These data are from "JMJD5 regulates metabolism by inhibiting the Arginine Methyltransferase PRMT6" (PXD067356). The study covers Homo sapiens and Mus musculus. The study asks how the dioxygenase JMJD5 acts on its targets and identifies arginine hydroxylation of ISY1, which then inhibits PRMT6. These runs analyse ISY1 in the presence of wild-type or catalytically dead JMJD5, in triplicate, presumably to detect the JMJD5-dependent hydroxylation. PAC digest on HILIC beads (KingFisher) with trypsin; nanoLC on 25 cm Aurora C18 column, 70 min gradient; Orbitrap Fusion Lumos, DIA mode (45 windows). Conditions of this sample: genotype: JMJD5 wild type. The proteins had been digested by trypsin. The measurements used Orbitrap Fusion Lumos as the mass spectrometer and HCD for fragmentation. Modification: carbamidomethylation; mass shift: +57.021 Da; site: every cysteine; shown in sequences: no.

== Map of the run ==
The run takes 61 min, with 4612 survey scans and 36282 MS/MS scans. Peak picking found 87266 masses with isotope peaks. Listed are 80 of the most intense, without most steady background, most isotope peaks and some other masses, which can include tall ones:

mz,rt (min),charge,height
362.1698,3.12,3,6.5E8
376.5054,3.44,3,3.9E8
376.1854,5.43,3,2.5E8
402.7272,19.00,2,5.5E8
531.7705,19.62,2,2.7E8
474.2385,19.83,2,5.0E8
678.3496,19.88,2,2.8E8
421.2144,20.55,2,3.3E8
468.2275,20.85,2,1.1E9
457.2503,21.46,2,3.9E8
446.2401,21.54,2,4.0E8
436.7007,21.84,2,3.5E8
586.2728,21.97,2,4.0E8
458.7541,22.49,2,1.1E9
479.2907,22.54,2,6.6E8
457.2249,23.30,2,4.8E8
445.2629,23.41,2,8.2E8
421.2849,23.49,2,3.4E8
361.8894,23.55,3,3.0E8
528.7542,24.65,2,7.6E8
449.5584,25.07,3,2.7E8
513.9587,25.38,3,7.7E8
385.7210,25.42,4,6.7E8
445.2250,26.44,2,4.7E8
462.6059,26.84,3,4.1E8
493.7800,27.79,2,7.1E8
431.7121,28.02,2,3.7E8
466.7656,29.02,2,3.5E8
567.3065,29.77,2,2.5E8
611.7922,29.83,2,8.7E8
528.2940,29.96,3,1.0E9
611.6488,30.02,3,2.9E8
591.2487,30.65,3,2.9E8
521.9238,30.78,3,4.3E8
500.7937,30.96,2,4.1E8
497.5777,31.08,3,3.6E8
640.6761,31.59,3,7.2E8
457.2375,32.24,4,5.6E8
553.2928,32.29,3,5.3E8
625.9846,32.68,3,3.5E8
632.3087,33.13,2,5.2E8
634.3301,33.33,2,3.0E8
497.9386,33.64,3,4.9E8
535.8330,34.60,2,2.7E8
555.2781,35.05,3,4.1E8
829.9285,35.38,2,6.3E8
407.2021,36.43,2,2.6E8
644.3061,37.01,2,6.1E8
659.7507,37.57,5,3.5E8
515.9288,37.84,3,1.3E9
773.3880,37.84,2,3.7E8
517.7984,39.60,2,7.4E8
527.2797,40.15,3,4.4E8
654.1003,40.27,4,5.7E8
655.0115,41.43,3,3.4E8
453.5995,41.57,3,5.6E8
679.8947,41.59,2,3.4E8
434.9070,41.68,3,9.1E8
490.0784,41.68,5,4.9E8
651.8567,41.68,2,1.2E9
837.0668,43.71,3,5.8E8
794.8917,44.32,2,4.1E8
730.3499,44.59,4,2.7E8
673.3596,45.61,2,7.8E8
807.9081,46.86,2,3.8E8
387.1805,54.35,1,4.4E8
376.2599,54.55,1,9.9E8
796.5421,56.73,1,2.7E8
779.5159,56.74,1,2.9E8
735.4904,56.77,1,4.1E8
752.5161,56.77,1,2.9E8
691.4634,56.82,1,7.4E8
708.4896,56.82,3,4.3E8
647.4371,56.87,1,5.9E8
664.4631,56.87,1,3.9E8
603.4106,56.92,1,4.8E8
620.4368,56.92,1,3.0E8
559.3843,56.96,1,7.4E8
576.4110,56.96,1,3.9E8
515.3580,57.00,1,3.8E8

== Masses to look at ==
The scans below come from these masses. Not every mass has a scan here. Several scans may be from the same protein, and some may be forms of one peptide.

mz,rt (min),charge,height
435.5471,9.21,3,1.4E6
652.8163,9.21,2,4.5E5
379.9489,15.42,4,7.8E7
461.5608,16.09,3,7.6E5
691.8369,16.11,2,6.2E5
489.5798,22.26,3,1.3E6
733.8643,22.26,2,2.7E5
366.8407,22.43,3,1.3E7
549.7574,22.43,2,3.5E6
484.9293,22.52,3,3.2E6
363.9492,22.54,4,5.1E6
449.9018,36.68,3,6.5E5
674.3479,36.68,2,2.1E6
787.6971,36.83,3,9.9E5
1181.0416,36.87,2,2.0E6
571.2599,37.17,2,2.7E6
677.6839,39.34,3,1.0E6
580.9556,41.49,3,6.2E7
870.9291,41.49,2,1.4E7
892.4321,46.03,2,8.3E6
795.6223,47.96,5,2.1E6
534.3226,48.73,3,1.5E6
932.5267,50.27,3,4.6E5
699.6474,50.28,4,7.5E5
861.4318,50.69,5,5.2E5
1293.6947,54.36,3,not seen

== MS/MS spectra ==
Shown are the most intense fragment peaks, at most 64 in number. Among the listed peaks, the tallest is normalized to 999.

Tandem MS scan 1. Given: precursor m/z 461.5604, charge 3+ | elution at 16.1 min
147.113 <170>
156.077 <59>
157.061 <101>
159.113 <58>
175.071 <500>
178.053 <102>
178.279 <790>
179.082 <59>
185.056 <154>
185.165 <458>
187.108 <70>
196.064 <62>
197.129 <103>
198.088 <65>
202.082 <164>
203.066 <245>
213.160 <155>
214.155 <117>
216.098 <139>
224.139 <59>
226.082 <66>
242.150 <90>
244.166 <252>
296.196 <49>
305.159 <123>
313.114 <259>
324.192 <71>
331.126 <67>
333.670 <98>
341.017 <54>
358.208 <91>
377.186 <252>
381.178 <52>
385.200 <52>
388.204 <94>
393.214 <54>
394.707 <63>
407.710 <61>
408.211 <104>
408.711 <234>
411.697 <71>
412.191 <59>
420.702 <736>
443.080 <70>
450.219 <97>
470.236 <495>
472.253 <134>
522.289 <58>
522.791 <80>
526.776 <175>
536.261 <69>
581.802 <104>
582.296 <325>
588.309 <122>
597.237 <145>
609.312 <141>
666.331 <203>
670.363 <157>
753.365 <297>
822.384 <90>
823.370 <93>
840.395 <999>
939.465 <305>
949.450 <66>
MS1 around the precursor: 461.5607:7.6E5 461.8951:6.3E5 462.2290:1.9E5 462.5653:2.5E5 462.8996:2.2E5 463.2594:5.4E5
Peptide matches:
- DSQLVSSGHNNPK: 99%
Protein: AF4/FMR2 family member 3 (AFF3, P51826)
Identified fragments:
- 147.11: y1
- 159.11: VS-CO internal
- 175.07: a2
- 185.06: b2-H2O
- 185.17: LV-CO internal
- 187.11: VS internal
- 198.09: SQ-H2O internal
- 203.07: b2
- 213.16: LV internal
- 214.16: QL-CO internal
- 216.10: SQ internal
- 242.15: QL internal
- 244.17: y2
- 305.16: y5++
- 313.11: b3-H2O
- 331.13: b3
- 333.67: y6++
- 358.21: y3
- 377.19: y7++
- 411.70: y8-H2O++
- 412.19: y8-NH3++
- 420.70: y8++
- 470.24: y9++
- 472.25: y4
- 526.78: y10++
- 581.80: y11-H2O++
- 582.30: y11-NH3++
- 609.31: y5
- 666.33: y6
- 753.37: y7
- 822.38: y8-H2O
- 823.37: y8-NH3
- 840.40: y8
- 939.47: y9

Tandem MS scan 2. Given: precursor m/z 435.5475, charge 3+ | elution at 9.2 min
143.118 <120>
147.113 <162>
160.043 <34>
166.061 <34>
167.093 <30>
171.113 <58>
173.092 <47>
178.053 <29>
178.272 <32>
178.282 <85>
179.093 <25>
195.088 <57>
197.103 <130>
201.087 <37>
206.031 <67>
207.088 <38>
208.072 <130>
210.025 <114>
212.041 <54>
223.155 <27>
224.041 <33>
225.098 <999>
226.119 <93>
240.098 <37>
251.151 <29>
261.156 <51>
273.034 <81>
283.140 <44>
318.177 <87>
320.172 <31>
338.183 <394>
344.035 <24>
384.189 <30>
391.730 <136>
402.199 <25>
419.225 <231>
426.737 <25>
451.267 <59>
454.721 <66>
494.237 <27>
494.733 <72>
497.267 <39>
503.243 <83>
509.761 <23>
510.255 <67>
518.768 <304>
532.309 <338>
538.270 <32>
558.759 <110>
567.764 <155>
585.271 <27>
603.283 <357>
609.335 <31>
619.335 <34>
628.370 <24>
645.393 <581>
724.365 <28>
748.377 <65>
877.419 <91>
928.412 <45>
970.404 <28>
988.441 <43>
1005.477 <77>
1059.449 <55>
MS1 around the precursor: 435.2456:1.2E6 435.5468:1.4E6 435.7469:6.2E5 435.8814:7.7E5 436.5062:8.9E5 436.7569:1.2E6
Peptide matches:
- VAEQEERQGMK: 99%
Protein: Sorting nexin-29 (SNX29, Q8TEQ0)
Identified fragments:
- 143.12: a2
- 147.11: y1
- 171.11: b2
- 494.24: y8-H2O++
- 494.73: y8-NH3++
- 503.24: y8++
- 558.76: y9-H2O++
- 567.76: y9++
- 603.28: y10++
- 619.34: y5
- 748.38: y6
- 877.42: y7
- 1005.48: y8
Looks chimeric with: SHIITGNK, 2+, precursor 435.25. Ions: b2 225.10, y2 261.16, y3 318.18, b3 338.18, y4 419.23, b4 451.27, y5 532.31, b6 609.34, y6 645.39

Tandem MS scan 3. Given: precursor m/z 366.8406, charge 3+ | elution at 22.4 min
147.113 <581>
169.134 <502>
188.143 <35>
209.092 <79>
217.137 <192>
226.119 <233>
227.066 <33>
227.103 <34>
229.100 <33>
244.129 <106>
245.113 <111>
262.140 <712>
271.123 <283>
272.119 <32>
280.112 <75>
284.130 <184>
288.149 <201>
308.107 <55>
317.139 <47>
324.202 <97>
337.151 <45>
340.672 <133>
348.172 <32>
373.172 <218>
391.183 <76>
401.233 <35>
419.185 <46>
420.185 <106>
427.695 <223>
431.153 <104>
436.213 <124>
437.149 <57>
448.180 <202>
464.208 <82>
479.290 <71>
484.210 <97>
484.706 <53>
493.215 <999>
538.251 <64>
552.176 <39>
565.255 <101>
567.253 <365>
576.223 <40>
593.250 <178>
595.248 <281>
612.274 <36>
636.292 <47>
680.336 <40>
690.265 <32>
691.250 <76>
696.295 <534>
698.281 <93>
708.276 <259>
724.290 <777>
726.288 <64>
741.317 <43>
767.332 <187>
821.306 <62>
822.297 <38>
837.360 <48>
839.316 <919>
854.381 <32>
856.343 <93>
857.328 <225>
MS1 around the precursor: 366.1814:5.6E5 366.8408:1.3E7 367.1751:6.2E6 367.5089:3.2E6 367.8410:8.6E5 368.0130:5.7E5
Peptide matches:
- LMRCFEDK: 99%
Protein: Cleavage and polyadenylation specificity factor subunit 2 (CPSF2, Q9P2I0)
Identified fragments:
- 147.11: y1
- 217.14: a2
- 244.13: y2-H2O
- 245.11: y2-NH3
- 262.14: y2
- 373.17: y3-H2O
- 391.18: y3
- 401.23: b3
- 427.70: y6++
- 437.15: CFE internal
- 448.18: MRC internal
- 464.21: RCF internal
- 484.21: y7-H2O++
- 484.71: y7-NH3++
- 493.22: y7++
- 538.25: y4
- 552.18: CFED internal
- 593.25: RCFE internal
- 595.25: MRCF internal
- 698.28: y5
- 854.38: y6

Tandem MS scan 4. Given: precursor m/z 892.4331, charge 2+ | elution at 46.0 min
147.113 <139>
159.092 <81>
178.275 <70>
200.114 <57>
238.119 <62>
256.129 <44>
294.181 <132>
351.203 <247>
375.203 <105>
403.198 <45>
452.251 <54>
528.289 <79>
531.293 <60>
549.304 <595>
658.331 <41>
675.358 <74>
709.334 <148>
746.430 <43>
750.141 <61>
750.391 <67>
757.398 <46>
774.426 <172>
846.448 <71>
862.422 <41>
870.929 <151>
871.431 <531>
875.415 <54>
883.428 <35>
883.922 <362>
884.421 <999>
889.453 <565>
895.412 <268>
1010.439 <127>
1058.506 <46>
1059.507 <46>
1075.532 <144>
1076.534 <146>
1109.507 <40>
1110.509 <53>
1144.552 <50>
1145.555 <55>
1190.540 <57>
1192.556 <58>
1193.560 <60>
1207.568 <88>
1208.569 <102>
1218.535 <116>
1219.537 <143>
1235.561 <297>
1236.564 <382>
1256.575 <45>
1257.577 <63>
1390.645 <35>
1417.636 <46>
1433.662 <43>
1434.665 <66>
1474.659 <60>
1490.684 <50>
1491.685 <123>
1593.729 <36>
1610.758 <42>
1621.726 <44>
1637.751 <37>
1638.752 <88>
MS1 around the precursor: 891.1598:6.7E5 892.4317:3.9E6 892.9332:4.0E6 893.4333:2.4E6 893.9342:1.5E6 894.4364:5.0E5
Peptide matches:
- [Carbamyl]-RSIQFVDWCPTGFK: 80%
- something unlisted: 20%
Protein: Tubulin alpha-1B chain (TUBA1B, P68363) (or a close relative), if the peptide is right
Identified fragments:
- 147.11: y1
- 159.09: imm(W)
- 200.11: b1
- 238.12: PTG-H2O internal
- 256.13: PTG internal
- 294.18: y2
- 351.20: y3
- 375.20: QFV internal
- 403.20: PTGF internal
- 452.25: y4
- 528.29: b4
- 531.29: y5-H2O
- 549.30: y5
- 658.33: b5-NH3
- 675.36: b5
- 709.33: y6
- 746.43: a6
- 757.40: b6-NH3
- 774.43: b6
- 883.43: precursor-H2O++
- 883.92: precursor-NH3++
- 889.45: b7
- 895.41: y7
- 1010.44: y8
- 1058.51: b8-NH3
- 1059.51: b8-NH3 M+1
- 1075.53: b8
- 1076.53: b8 M+1
- 1109.51: y9
- 1110.51: y9 M+1
- 1207.57: a9
- 1208.57: a9 M+1
- 1218.54: b9-NH3
- 1219.54: b9-NH3 M+1
- 1235.56: b9
- 1236.56: b9 M+1
- 1256.58: y10
- 1257.58: y10 M+1
- 1433.66: b11
- 1434.67: b11 M+1
- 1490.68: b12
- 1637.75: b13

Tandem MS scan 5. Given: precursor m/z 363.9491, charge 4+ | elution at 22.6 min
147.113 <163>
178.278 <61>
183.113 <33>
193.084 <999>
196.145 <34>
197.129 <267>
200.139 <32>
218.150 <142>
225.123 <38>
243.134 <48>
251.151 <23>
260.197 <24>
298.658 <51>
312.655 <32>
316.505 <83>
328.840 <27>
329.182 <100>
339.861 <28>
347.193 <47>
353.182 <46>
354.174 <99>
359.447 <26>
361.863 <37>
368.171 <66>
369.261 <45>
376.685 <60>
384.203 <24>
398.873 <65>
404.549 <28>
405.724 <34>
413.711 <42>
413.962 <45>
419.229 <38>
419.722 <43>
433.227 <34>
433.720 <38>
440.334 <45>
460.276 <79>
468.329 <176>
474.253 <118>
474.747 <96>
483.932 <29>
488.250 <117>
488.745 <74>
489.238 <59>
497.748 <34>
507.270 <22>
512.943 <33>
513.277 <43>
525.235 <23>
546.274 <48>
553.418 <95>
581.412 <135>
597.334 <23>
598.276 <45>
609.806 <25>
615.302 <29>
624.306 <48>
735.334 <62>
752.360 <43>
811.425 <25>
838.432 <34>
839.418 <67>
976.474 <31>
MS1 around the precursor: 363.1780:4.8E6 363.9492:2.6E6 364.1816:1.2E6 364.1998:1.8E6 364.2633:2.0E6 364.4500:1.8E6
Peptide matches:
- QLQVRCAHIEAK: 99%
Protein: Nucleosome assembly protein 1-like 4 (NAP1L4, Q99733)
Identified fragments:
- 147.11: y1
- 200.14: y2-H2O
- 218.15: y2
- 225.12: b2-NH3
- 328.84: y8+++
- 329.18: y3-H2O
- 347.19: y3
- 353.18: b3-NH3
- 359.45: precursor-H2O++++
- 361.86: y9+++
- 384.20: b6-H2O++
- 404.55: y10+++
- 419.72: b7-H2O++
- 460.28: y4
- 488.25: b8-H2O++
- 488.75: b8-NH3++
- 525.24: RCAH internal
- 597.33: y5
- 609.81: b10-NH3++
- 838.43: b7-H2O
- 839.42: b7-NH3
- 976.47: b8-NH3

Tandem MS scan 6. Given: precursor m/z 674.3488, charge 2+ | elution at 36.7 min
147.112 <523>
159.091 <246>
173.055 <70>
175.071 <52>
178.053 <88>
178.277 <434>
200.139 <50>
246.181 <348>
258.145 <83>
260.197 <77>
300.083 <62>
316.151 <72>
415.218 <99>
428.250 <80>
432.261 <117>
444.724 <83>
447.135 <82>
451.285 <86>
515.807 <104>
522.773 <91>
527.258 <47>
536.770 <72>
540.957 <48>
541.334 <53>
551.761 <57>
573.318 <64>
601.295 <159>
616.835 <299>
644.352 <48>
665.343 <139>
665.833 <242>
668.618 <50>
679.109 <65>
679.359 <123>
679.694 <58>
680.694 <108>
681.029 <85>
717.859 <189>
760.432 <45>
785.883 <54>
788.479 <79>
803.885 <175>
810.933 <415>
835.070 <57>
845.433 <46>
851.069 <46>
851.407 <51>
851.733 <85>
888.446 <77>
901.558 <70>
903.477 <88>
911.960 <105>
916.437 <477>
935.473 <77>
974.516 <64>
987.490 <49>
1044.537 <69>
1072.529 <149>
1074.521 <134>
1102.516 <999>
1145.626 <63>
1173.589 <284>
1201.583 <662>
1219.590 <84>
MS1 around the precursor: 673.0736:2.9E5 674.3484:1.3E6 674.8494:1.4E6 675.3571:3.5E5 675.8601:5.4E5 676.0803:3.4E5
Peptide matches:
- DSDEIRSLWVK: 99%
Protein: AF4/FMR2 family member 3 (AFF3, P51826)
Identified fragments:
- 147.11: y1
- 159.09: imm(W)
- 175.07: a2
- 246.18: y2
- 300.08: b3-H2O
- 432.26: y3
- 447.14: b4
- 451.29: y7++
- 515.81: y8++
- 551.76: b9++
- 573.32: y9++
- 601.30: b10++
- 616.84: y10++
- 665.34: precursor-H2O++
- 665.83: precursor-NH3++
- 788.48: y6
- 888.45: a8
- 901.56: y7
- 916.44: b8
- 1074.52: a9
- 1102.52: b9
- 1145.63: y9
- 1173.59: a10
- 1201.58: b10

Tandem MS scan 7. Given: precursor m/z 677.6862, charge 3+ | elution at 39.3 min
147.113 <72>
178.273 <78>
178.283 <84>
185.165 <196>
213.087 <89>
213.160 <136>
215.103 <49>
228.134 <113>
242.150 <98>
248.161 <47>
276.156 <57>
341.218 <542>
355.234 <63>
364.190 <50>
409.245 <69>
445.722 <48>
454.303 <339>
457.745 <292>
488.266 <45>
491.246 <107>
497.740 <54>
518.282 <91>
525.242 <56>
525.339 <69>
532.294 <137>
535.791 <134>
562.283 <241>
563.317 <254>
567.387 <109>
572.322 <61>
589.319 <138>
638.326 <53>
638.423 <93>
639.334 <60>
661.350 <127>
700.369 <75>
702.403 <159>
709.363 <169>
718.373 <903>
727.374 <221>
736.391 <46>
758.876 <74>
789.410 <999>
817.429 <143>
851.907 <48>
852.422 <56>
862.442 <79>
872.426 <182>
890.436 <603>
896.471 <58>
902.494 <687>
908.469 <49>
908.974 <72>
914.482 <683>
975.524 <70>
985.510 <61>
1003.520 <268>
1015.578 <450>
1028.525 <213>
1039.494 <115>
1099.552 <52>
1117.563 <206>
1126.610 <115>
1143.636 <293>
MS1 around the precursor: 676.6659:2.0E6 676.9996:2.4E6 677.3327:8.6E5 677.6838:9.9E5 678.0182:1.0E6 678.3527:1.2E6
Peptide matches:
- EQERLAYINPDLALEEK: 99%
Protein: Stress-induced-phosphoprotein 1 (STIP1, P31948)
Identified fragments:
- 147.11: y1
- 276.16: y2
- 364.19: b6++
- 445.72: b7++
- 457.75: y8++
- 518.28: y4
- 525.24: b4-H2O
- 589.32: y5
- 638.33: b5-H2O
- 639.33: PDLALE internal
- 702.40: y6
- 709.36: b6-H2O
- 727.37: b6
- 736.39: y13-NH3++
- 817.43: y7
- 862.44: a7
- 872.43: b7-H2O
- 890.44: b7
- 896.47: y8-H2O
- 914.48: y8
- 975.52: a8
- 985.51: b8-H2O
- 1003.52: b8
- 1028.53: y9
- 1099.55: b9-H2O
- 1117.56: b9
Looks chimeric with: IVQLLAGVADQTK, 2+, precursor 678.40. Ions: b2 213.16, y2 248.16, b3 341.22, b4 454.30, y4 491.25, y5 562.28, b5 567.39, b6 638.42, y6 661.35, y7 718.37, y8 789.41, y9 902.49, y10 1015.58, y11 1143.64

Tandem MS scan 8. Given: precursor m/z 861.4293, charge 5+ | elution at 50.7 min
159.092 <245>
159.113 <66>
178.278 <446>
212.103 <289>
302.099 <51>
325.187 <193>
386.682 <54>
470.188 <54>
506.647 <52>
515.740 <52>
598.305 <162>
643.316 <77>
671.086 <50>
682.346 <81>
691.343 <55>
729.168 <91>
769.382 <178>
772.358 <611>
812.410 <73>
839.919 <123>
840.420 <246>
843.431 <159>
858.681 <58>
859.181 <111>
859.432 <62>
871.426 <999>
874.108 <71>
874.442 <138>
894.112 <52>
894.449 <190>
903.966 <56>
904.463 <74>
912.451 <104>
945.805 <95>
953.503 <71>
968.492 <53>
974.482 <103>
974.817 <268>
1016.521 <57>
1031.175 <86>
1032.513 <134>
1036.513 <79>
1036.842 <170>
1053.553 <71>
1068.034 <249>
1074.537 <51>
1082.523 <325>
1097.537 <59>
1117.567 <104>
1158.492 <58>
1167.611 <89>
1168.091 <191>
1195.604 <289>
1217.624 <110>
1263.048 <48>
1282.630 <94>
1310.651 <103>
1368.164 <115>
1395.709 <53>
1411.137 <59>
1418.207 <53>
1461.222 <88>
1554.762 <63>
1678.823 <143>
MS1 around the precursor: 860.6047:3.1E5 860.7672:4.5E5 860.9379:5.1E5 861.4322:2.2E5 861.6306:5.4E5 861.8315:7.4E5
Peptide matches:
- REGQTAEVPNLWSVDGEVTVAEQKPGEIAEELASSYERK isolated at M+1: 99%
Protein: Sorting nexin-29 (SNX29, Q8TEQ0)
Identified fragments:
- 159.09: imm(W)
- 212.10: PN internal
- 302.10: DGE internal
- 325.19: PNL internal
- 386.68: b7++
- 598.31: b11++
- 643.32: b6
- 682.35: y5
- 691.34: b12++
- 769.38: y6
- 772.36: b7
- 839.92: y15++
- 840.42: y7
- 843.43: a8
- 871.43: b8
- 874.11: y24+++
- 874.44: y24+++ M+1
- 903.97: y16++
- 904.46: y16++ M+1
- 912.45: y25+++
- 953.50: y8
- 974.48: y27+++
- 974.82: y27+++ M+1
- 1031.18: b29+++
- 1032.51: y18++
- 1036.51: y28+++
- 1036.84: y28+++ M+1
- 1068.03: y19++
- 1082.52: b10
- 1117.57: y20++
- 1167.61: a11
- 1168.09: y21++
- 1195.60: b11
- 1217.62: y22++
- 1282.63: y11
- 1310.65: y24++
- 1368.16: y25++
- 1395.71: y12
- 1461.22: y27++
- 1678.82: y15

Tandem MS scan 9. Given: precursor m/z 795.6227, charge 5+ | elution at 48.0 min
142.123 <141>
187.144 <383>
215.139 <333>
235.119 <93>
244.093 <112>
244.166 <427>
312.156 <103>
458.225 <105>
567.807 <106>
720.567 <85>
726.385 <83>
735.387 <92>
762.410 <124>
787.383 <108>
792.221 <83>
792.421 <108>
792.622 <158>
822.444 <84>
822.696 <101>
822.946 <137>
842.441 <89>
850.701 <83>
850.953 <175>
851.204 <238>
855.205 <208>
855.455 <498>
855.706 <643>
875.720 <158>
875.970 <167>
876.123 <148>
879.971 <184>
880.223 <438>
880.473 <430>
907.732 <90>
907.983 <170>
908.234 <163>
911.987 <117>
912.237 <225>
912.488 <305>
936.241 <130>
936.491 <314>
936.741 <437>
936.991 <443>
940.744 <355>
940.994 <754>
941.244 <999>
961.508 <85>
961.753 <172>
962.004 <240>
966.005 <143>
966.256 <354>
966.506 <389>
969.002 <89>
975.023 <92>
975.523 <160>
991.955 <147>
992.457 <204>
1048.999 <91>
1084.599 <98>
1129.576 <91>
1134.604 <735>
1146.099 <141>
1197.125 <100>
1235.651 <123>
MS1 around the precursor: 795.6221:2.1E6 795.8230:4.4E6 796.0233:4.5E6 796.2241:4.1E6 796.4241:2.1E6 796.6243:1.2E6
Peptide matches:
- LTDQVMQNPRVLAALQERLDNVPHTPSSYIETLPK: 60%
- something unlisted: 40%
Protein: Nucleosome assembly protein 1-like 4 (NAP1L4, Q99733), if the peptide is right
Identified fragments:
- 187.14: a2
- 215.14: b2
- 244.17: y2
- 312.16: b3-H2O
- 458.23: b4
- 567.81: y10++
- 726.39: y13-H2O++
- 735.39: y13++
- 792.22: precursor-NH3^5
- 792.42: precursor-NH3^5 M+1
- 792.62: precursor-NH3^5 M+2
- 1134.60: y10
- 1235.65: y11

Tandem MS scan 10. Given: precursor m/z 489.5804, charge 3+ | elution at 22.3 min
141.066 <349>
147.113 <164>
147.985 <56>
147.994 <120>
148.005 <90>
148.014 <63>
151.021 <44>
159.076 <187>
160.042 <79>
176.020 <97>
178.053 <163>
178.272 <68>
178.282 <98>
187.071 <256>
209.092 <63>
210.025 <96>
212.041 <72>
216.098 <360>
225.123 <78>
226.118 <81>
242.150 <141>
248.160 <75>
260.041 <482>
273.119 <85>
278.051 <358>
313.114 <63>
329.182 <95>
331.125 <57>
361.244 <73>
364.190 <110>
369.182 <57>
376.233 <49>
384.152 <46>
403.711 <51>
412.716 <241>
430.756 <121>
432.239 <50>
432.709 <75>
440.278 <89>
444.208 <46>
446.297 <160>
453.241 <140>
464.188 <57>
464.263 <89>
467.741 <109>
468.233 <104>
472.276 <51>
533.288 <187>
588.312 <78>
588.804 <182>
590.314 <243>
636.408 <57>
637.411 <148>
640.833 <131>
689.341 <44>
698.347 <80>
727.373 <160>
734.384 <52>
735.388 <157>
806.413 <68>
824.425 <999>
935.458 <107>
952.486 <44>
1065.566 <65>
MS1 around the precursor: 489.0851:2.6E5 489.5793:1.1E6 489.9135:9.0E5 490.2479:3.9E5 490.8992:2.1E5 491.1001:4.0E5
Peptide matches:
- ADSQLQPHGGDLTK: 99%
Protein: AF4/FMR2 family member 3 (AFF3, P51826)
Identified fragments:
- 147.11: y1
- 159.08: a2
- 187.07: b2
- 216.10: SQ internal
- 226.12: QP internal
- 242.15: QL internal
- 248.16: y2
- 313.11: DSQ-H2O internal
- 329.18: SQL internal
- 331.13: DSQ internal
- 361.24: y3
- 364.19: y7++
- 384.15: b4-H2O
- 403.71: y8-H2O++
- 412.72: y8++
- 444.21: DSQL internal
- 464.19: PHGGD internal
- 467.74: y9-H2O++
- 468.23: y9-NH3++
- 533.29: y5
- 588.31: y11-H2O++
- 588.80: y11-NH3++
- 590.31: y6
- 640.83: y12++
- 689.34: y13-H2O++
- 698.35: y13++
- 727.37: y7
- 806.41: y8-H2O
- 824.43: y8
- 935.46: y9-NH3
- 952.49: y9
- 1065.57: y10

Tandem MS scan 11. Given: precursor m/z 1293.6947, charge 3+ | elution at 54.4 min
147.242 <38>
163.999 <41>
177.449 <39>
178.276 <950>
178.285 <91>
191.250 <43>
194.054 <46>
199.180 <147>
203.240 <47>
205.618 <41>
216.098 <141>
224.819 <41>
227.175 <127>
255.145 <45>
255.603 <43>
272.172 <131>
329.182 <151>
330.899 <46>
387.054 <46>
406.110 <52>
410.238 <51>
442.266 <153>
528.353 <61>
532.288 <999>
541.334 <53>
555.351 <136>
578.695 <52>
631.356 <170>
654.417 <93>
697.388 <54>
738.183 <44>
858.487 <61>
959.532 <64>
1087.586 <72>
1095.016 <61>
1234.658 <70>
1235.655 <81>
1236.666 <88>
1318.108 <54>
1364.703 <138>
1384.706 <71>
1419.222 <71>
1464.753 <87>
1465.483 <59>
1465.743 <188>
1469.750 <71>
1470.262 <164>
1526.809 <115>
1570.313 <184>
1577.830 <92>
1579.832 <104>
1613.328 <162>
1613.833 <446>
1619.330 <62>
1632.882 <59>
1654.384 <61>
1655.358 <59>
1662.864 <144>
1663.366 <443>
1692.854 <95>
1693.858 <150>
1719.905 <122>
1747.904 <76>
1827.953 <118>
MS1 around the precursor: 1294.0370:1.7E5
Peptide matches:
- LISQIVSSITASLRFDGALN[Deamidated]VDLTEFQTNLVPYPR: 70%
- something unlisted: 30%
Protein: Tubulin alpha-1B chain (TUBA1B, P68363) (or a close relative), if the peptide is right
Identified fragments:
- 199.18: a2
- 227.18: b2
- 255.15: y2-NH3
- 272.17: y2
- 329.18: ISQ internal
- 442.27: b4
- 532.29: y4
- 555.35: b5
- 631.36: y5
- 654.42: b6
- 858.49: y7
- 959.53: y8
- 1087.59: y9
- 1234.66: y10
- 1235.66: y10 M+1
- 1236.67: y10 M+2
- 1419.22: y25++
- 1464.75: y12
- 1469.75: y26++
- 1470.26: y26++ M+1
- 1577.83: y13
- 1613.33: y29++
- 1613.83: y29++ M+1
- 1662.86: y30++
- 1663.37: y30++ M+1
- 1692.85: y14
- 1693.86: y14 M+1

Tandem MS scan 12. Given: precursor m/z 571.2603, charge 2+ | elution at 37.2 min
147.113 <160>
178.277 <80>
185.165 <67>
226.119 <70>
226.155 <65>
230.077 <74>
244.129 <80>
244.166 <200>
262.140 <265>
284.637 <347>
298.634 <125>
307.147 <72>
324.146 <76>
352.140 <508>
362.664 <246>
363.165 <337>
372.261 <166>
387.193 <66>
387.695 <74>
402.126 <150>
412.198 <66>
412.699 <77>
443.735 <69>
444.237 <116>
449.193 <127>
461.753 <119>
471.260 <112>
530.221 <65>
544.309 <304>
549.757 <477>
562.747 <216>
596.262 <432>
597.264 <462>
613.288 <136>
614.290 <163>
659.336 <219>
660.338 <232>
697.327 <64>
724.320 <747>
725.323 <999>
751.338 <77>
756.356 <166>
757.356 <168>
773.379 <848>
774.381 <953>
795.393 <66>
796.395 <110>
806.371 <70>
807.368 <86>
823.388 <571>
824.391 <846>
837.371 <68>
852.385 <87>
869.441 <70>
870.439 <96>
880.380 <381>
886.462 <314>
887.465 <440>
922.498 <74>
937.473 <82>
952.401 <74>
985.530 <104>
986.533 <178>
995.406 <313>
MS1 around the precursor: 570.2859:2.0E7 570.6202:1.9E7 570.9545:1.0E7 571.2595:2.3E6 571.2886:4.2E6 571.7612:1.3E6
Peptide matches: unknown

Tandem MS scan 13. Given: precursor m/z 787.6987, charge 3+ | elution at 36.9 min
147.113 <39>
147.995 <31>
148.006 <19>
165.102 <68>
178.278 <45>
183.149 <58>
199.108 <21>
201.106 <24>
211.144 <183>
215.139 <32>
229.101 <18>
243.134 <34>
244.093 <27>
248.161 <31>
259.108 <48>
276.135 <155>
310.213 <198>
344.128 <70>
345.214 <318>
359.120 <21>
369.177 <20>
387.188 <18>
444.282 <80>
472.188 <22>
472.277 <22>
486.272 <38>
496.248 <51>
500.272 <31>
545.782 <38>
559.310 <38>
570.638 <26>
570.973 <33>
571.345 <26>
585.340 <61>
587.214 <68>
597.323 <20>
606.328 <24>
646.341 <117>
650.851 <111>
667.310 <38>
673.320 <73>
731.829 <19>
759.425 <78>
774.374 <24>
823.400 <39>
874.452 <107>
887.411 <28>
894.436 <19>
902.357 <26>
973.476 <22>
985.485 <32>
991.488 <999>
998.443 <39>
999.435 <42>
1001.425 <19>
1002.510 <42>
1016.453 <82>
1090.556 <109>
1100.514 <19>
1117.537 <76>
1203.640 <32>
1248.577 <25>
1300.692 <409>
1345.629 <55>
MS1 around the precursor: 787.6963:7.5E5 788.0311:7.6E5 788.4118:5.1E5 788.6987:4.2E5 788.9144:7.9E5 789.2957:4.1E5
Peptide matches:
- LESGLTNGDEPMDQDLSDVPTK: 99%
Protein: Cleavage and polyadenylation specificity factor subunit 2 (CPSF2, Q9P2I0)
Identified fragments:
- 147.11: y1
- 215.14: a2
- 243.13: b2
- 248.16: y2
- 344.13: PMD internal
- 345.21: y3
- 359.12: DQD internal
- 369.18: b4-H2O
- 387.19: b4
- 444.28: y4
- 472.19: PMDQ internal
- 472.28: a5
- 500.27: b5
- 559.31: y5
- 587.21: PMDQD internal
- 646.34: y6
- 673.32: y12++
- 759.43: y7
- 874.45: y8
- 887.41: b9
- 985.49: y9-NH3
- 998.44: b10-H2O
- 999.44: b10-NH3
- 1002.51: y9
- 1016.45: b10
- 1100.51: y10-NH3
- 1117.54: y10
- 1248.58: y11
- 1345.63: y12
Looks chimeric with: FQPLVPAGVSSSQMK, 2+, precursor 788.41. Ions: b2 276.14, b4 486.27, b5 585.34, y6 667.31, y8 823.40, y9 894.44, y10 991.49, y11 1090.56, y12 1203.64, y13 1300.69

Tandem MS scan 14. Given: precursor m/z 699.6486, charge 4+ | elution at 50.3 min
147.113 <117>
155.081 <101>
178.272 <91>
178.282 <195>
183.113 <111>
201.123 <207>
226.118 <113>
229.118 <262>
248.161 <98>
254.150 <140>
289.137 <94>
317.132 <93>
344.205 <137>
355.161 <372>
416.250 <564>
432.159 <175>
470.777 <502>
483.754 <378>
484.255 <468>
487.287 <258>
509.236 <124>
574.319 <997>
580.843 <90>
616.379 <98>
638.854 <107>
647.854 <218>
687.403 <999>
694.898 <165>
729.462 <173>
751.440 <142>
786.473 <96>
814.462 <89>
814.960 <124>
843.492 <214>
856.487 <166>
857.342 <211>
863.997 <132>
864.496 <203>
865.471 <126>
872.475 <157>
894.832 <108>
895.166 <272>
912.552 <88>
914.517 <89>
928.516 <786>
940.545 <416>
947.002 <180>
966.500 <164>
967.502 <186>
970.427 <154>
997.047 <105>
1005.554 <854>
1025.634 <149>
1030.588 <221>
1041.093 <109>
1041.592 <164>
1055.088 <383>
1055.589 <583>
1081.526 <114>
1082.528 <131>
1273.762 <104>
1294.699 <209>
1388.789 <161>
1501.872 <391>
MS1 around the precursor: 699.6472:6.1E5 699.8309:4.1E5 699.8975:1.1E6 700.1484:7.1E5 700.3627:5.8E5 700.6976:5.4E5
Peptide matches:
- IDLTLLSRIPEHLPQEPGVLSAPATK: 99%
Protein: AF4/FMR2 family member 3 (AFF3, P51826)
Identified fragments:
- 147.11: y1
- 155.08: PG internal
- 201.12: a2
- 226.12: PQ internal
- 229.12: b2
- 248.16: y2
- 254.15: PGV internal
- 344.21: y7++
- 355.16: PQE internal
- 416.25: y4
- 470.78: y10++
- 487.29: y5
- 509.24: PQEPG internal
- 574.32: y6
- 638.85: y13-H2O++
- 647.85: y13++
- 687.40: y7
- 694.90: b12++
- 751.44: b13++
- 786.47: y8
- 843.49: y9
- 856.49: y24+++
- 864.00: b15++
- 864.50: b15++ M+1
- 894.83: y25+++
- 895.17: y25+++ M+1
- 912.55: b8
- 928.52: b16++
- 940.55: y10
- 997.05: b18-NH3++
- 1005.55: b18++
- 1025.63: b9
- 1055.09: b19++
- 1055.59: b19++ M+1
- 1294.70: y13
- 1388.79: b12
- 1501.87: b13

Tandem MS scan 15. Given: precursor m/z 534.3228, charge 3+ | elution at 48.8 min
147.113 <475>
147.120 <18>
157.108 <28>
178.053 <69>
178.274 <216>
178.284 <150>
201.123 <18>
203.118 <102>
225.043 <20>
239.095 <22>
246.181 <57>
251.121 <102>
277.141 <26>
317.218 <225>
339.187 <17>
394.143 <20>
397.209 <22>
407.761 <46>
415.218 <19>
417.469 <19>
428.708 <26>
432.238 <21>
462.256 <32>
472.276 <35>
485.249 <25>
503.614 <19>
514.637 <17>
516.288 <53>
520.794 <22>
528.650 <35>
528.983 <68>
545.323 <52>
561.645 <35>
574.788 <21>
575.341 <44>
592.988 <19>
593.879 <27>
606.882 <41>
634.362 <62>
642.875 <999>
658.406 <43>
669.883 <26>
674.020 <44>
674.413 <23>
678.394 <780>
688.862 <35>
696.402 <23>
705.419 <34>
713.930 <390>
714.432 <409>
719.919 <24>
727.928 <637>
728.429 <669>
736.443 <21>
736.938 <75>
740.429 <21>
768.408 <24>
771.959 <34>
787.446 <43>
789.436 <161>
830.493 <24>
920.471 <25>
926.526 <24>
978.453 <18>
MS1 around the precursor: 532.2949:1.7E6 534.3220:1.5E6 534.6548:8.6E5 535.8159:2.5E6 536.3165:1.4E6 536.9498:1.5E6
Peptide matches:
- RQFLLERLLDAVK: 99%
Protein: Sorting nexin-29 (SNX29, Q8TEQ0)
Identified fragments:
- 147.11: y1
- 246.18: y2
- 317.22: y3
- 407.76: y7++
- 415.22: y4-NH3
- 432.24: b3
- 472.28: b7++
- 528.65: precursor-NH3+++
- 545.32: b4
- 634.36: b10-NH3++
- 642.88: b10++
- 658.41: b5
- 669.88: b11-NH3++
- 678.39: b11++
- 713.93: y12-H2O++
- 714.43: y12-H2O++ M+1
- 727.93: b12++
- 728.43: b12++ M+1
- 787.45: b6
- 926.53: b7-NH3

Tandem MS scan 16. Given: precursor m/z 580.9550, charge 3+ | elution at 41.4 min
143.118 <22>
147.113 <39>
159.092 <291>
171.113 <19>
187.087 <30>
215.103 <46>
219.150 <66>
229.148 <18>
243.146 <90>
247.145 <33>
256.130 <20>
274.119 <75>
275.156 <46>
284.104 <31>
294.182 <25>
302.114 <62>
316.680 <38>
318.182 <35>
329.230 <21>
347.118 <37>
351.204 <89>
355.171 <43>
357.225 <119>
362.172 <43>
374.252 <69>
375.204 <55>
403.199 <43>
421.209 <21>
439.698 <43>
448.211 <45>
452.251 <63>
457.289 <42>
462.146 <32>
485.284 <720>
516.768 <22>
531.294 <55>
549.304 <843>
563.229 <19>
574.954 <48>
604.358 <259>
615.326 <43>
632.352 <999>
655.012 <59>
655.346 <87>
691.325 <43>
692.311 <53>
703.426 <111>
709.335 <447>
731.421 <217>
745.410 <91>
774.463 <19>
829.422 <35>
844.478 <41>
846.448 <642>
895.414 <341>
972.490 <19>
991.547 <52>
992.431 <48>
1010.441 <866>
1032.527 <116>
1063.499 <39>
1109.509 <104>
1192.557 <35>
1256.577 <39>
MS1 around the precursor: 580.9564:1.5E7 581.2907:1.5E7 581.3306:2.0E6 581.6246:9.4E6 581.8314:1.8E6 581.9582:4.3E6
Peptide matches:
- RSIQFVDWCPTGFK: 99%
Protein: Tubulin alpha-1B chain (TUBA1B, P68363) (or a close relative)
Identified fragments:
- 147.11: y1
- 159.09: imm(W)
- 215.10: VD internal
- 219.15: FV-CO internal
- 243.15: b4++
- 247.15: FV internal
- 256.13: PTG internal
- 274.12: DW-CO internal
- 275.16: y5++
- 294.18: y2
- 302.11: DW internal
- 316.68: b5++
- 329.23: a3
- 347.12: WC internal
- 351.20: y3
- 355.17: y6++
- 357.23: b3
- 362.17: FVD internal
- 375.20: QFV internal
- 403.20: PTGF internal
- 439.70: y7-NH3++
- 448.21: y7++
- 452.25: y4
- 457.29: a4
- 462.15: DWC internal
- 485.28: b4
- 516.77: b8++
- 531.29: y5-H2O
- 549.30: y5
- 574.95: precursor-H2O+++
- 604.36: a5
- 615.33: b5-NH3
- 632.35: b5
- 691.33: y6-H2O
- 692.31: y6-NH3
- 703.43: a6
- 709.34: y6
- 731.42: b6
- 829.42: b7-NH3
- 846.45: b7
- 895.41: y7
- 992.43: y8-H2O
- 1010.44: y8
- 1032.53: b8
- 1109.51: y9
- 1192.56: b9
- 1256.58: y10
Looks chimeric with: AVFVLGDAELK, 2+, precursor 581.33. Ions: b2 171.11, b3 318.18, y7 745.41, y8 844.48, y9 991.55

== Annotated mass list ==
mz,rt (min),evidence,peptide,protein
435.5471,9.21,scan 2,VAEQEERQGMK,SNX29
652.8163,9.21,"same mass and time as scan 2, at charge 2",VAEQEERQGMK,SNX29
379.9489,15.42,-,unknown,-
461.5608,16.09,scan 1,DSQLVSSGHNNPK,AFF3
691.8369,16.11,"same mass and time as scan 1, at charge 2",DSQLVSSGHNNPK,AFF3
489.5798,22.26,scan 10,ADSQLQPHGGDLTK,AFF3
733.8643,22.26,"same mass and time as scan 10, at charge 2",ADSQLQPHGGDLTK,AFF3
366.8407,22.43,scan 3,LMRCFEDK,CPSF2
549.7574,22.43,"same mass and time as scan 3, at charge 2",LMRCFEDK,CPSF2
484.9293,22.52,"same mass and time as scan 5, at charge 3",QLQVRCAHIEAK,NAP1L4
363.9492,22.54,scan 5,QLQVRCAHIEAK,NAP1L4
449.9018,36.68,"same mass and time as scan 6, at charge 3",DSDEIRSLWVK,AFF3
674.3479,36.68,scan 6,DSDEIRSLWVK,AFF3
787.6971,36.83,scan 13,LESGLTNGDEPMDQDLSDVPTK,CPSF2
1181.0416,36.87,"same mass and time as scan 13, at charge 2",LESGLTNGDEPMDQDLSDVPTK,CPSF2
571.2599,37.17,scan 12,unknown,-
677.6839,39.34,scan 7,EQERLAYINPDLALEEK,STIP1
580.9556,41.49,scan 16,RSIQFVDWCPTGFK,TUBA1B (or a close relative)
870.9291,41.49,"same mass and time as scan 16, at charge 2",RSIQFVDWCPTGFK,TUBA1B (or a close relative)
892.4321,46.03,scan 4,[Carbamyl]-RSIQFVDWCPTGFK (uncertain),"TUBA1B (or a close relative), if the peptide is right"
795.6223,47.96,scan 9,LTDQVMQNPRVLAALQERLDNVPHTPSSYIETLPK (uncertain),"NAP1L4, if the peptide is right"
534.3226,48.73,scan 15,RQFLLERLLDAVK,SNX29
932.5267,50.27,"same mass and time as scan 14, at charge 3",IDLTLLSRIPEHLPQEPGVLSAPATK,AFF3
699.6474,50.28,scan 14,IDLTLLSRIPEHLPQEPGVLSAPATK,AFF3
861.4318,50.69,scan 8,REGQTAEVPNLWSVDGEVTVAEQKPGEIAEELASSYERK isolated at M+1,SNX29
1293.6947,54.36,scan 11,LISQIVSSITASLRFDGALN[Deamidated]VDLTEFQTNLVPYPR (uncertain),"TUBA1B (or a close relative), if the peptide is right"

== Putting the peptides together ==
- Scans 1, 6, 10 and 14: 4 peptides of AF4/FMR2 family member 3 (AFF3, P51826). These scans cover residues 335-347, 759-795 and 919-932 of its 1226 residues.
- Scans 2, 8 and 15: 3 peptides of Sorting nexin-29 (SNX29, Q8TEQ0). These scans cover residues 10-22, 516-526 and 553-591 of its 813 residues.
- Scans 3 and 13: 2 peptides of Cleavage and polyadenylation specificity factor subunit 2 (CPSF2, Q9P2I0). These scans cover residues 291-298 and 500-521 of its 782 residues.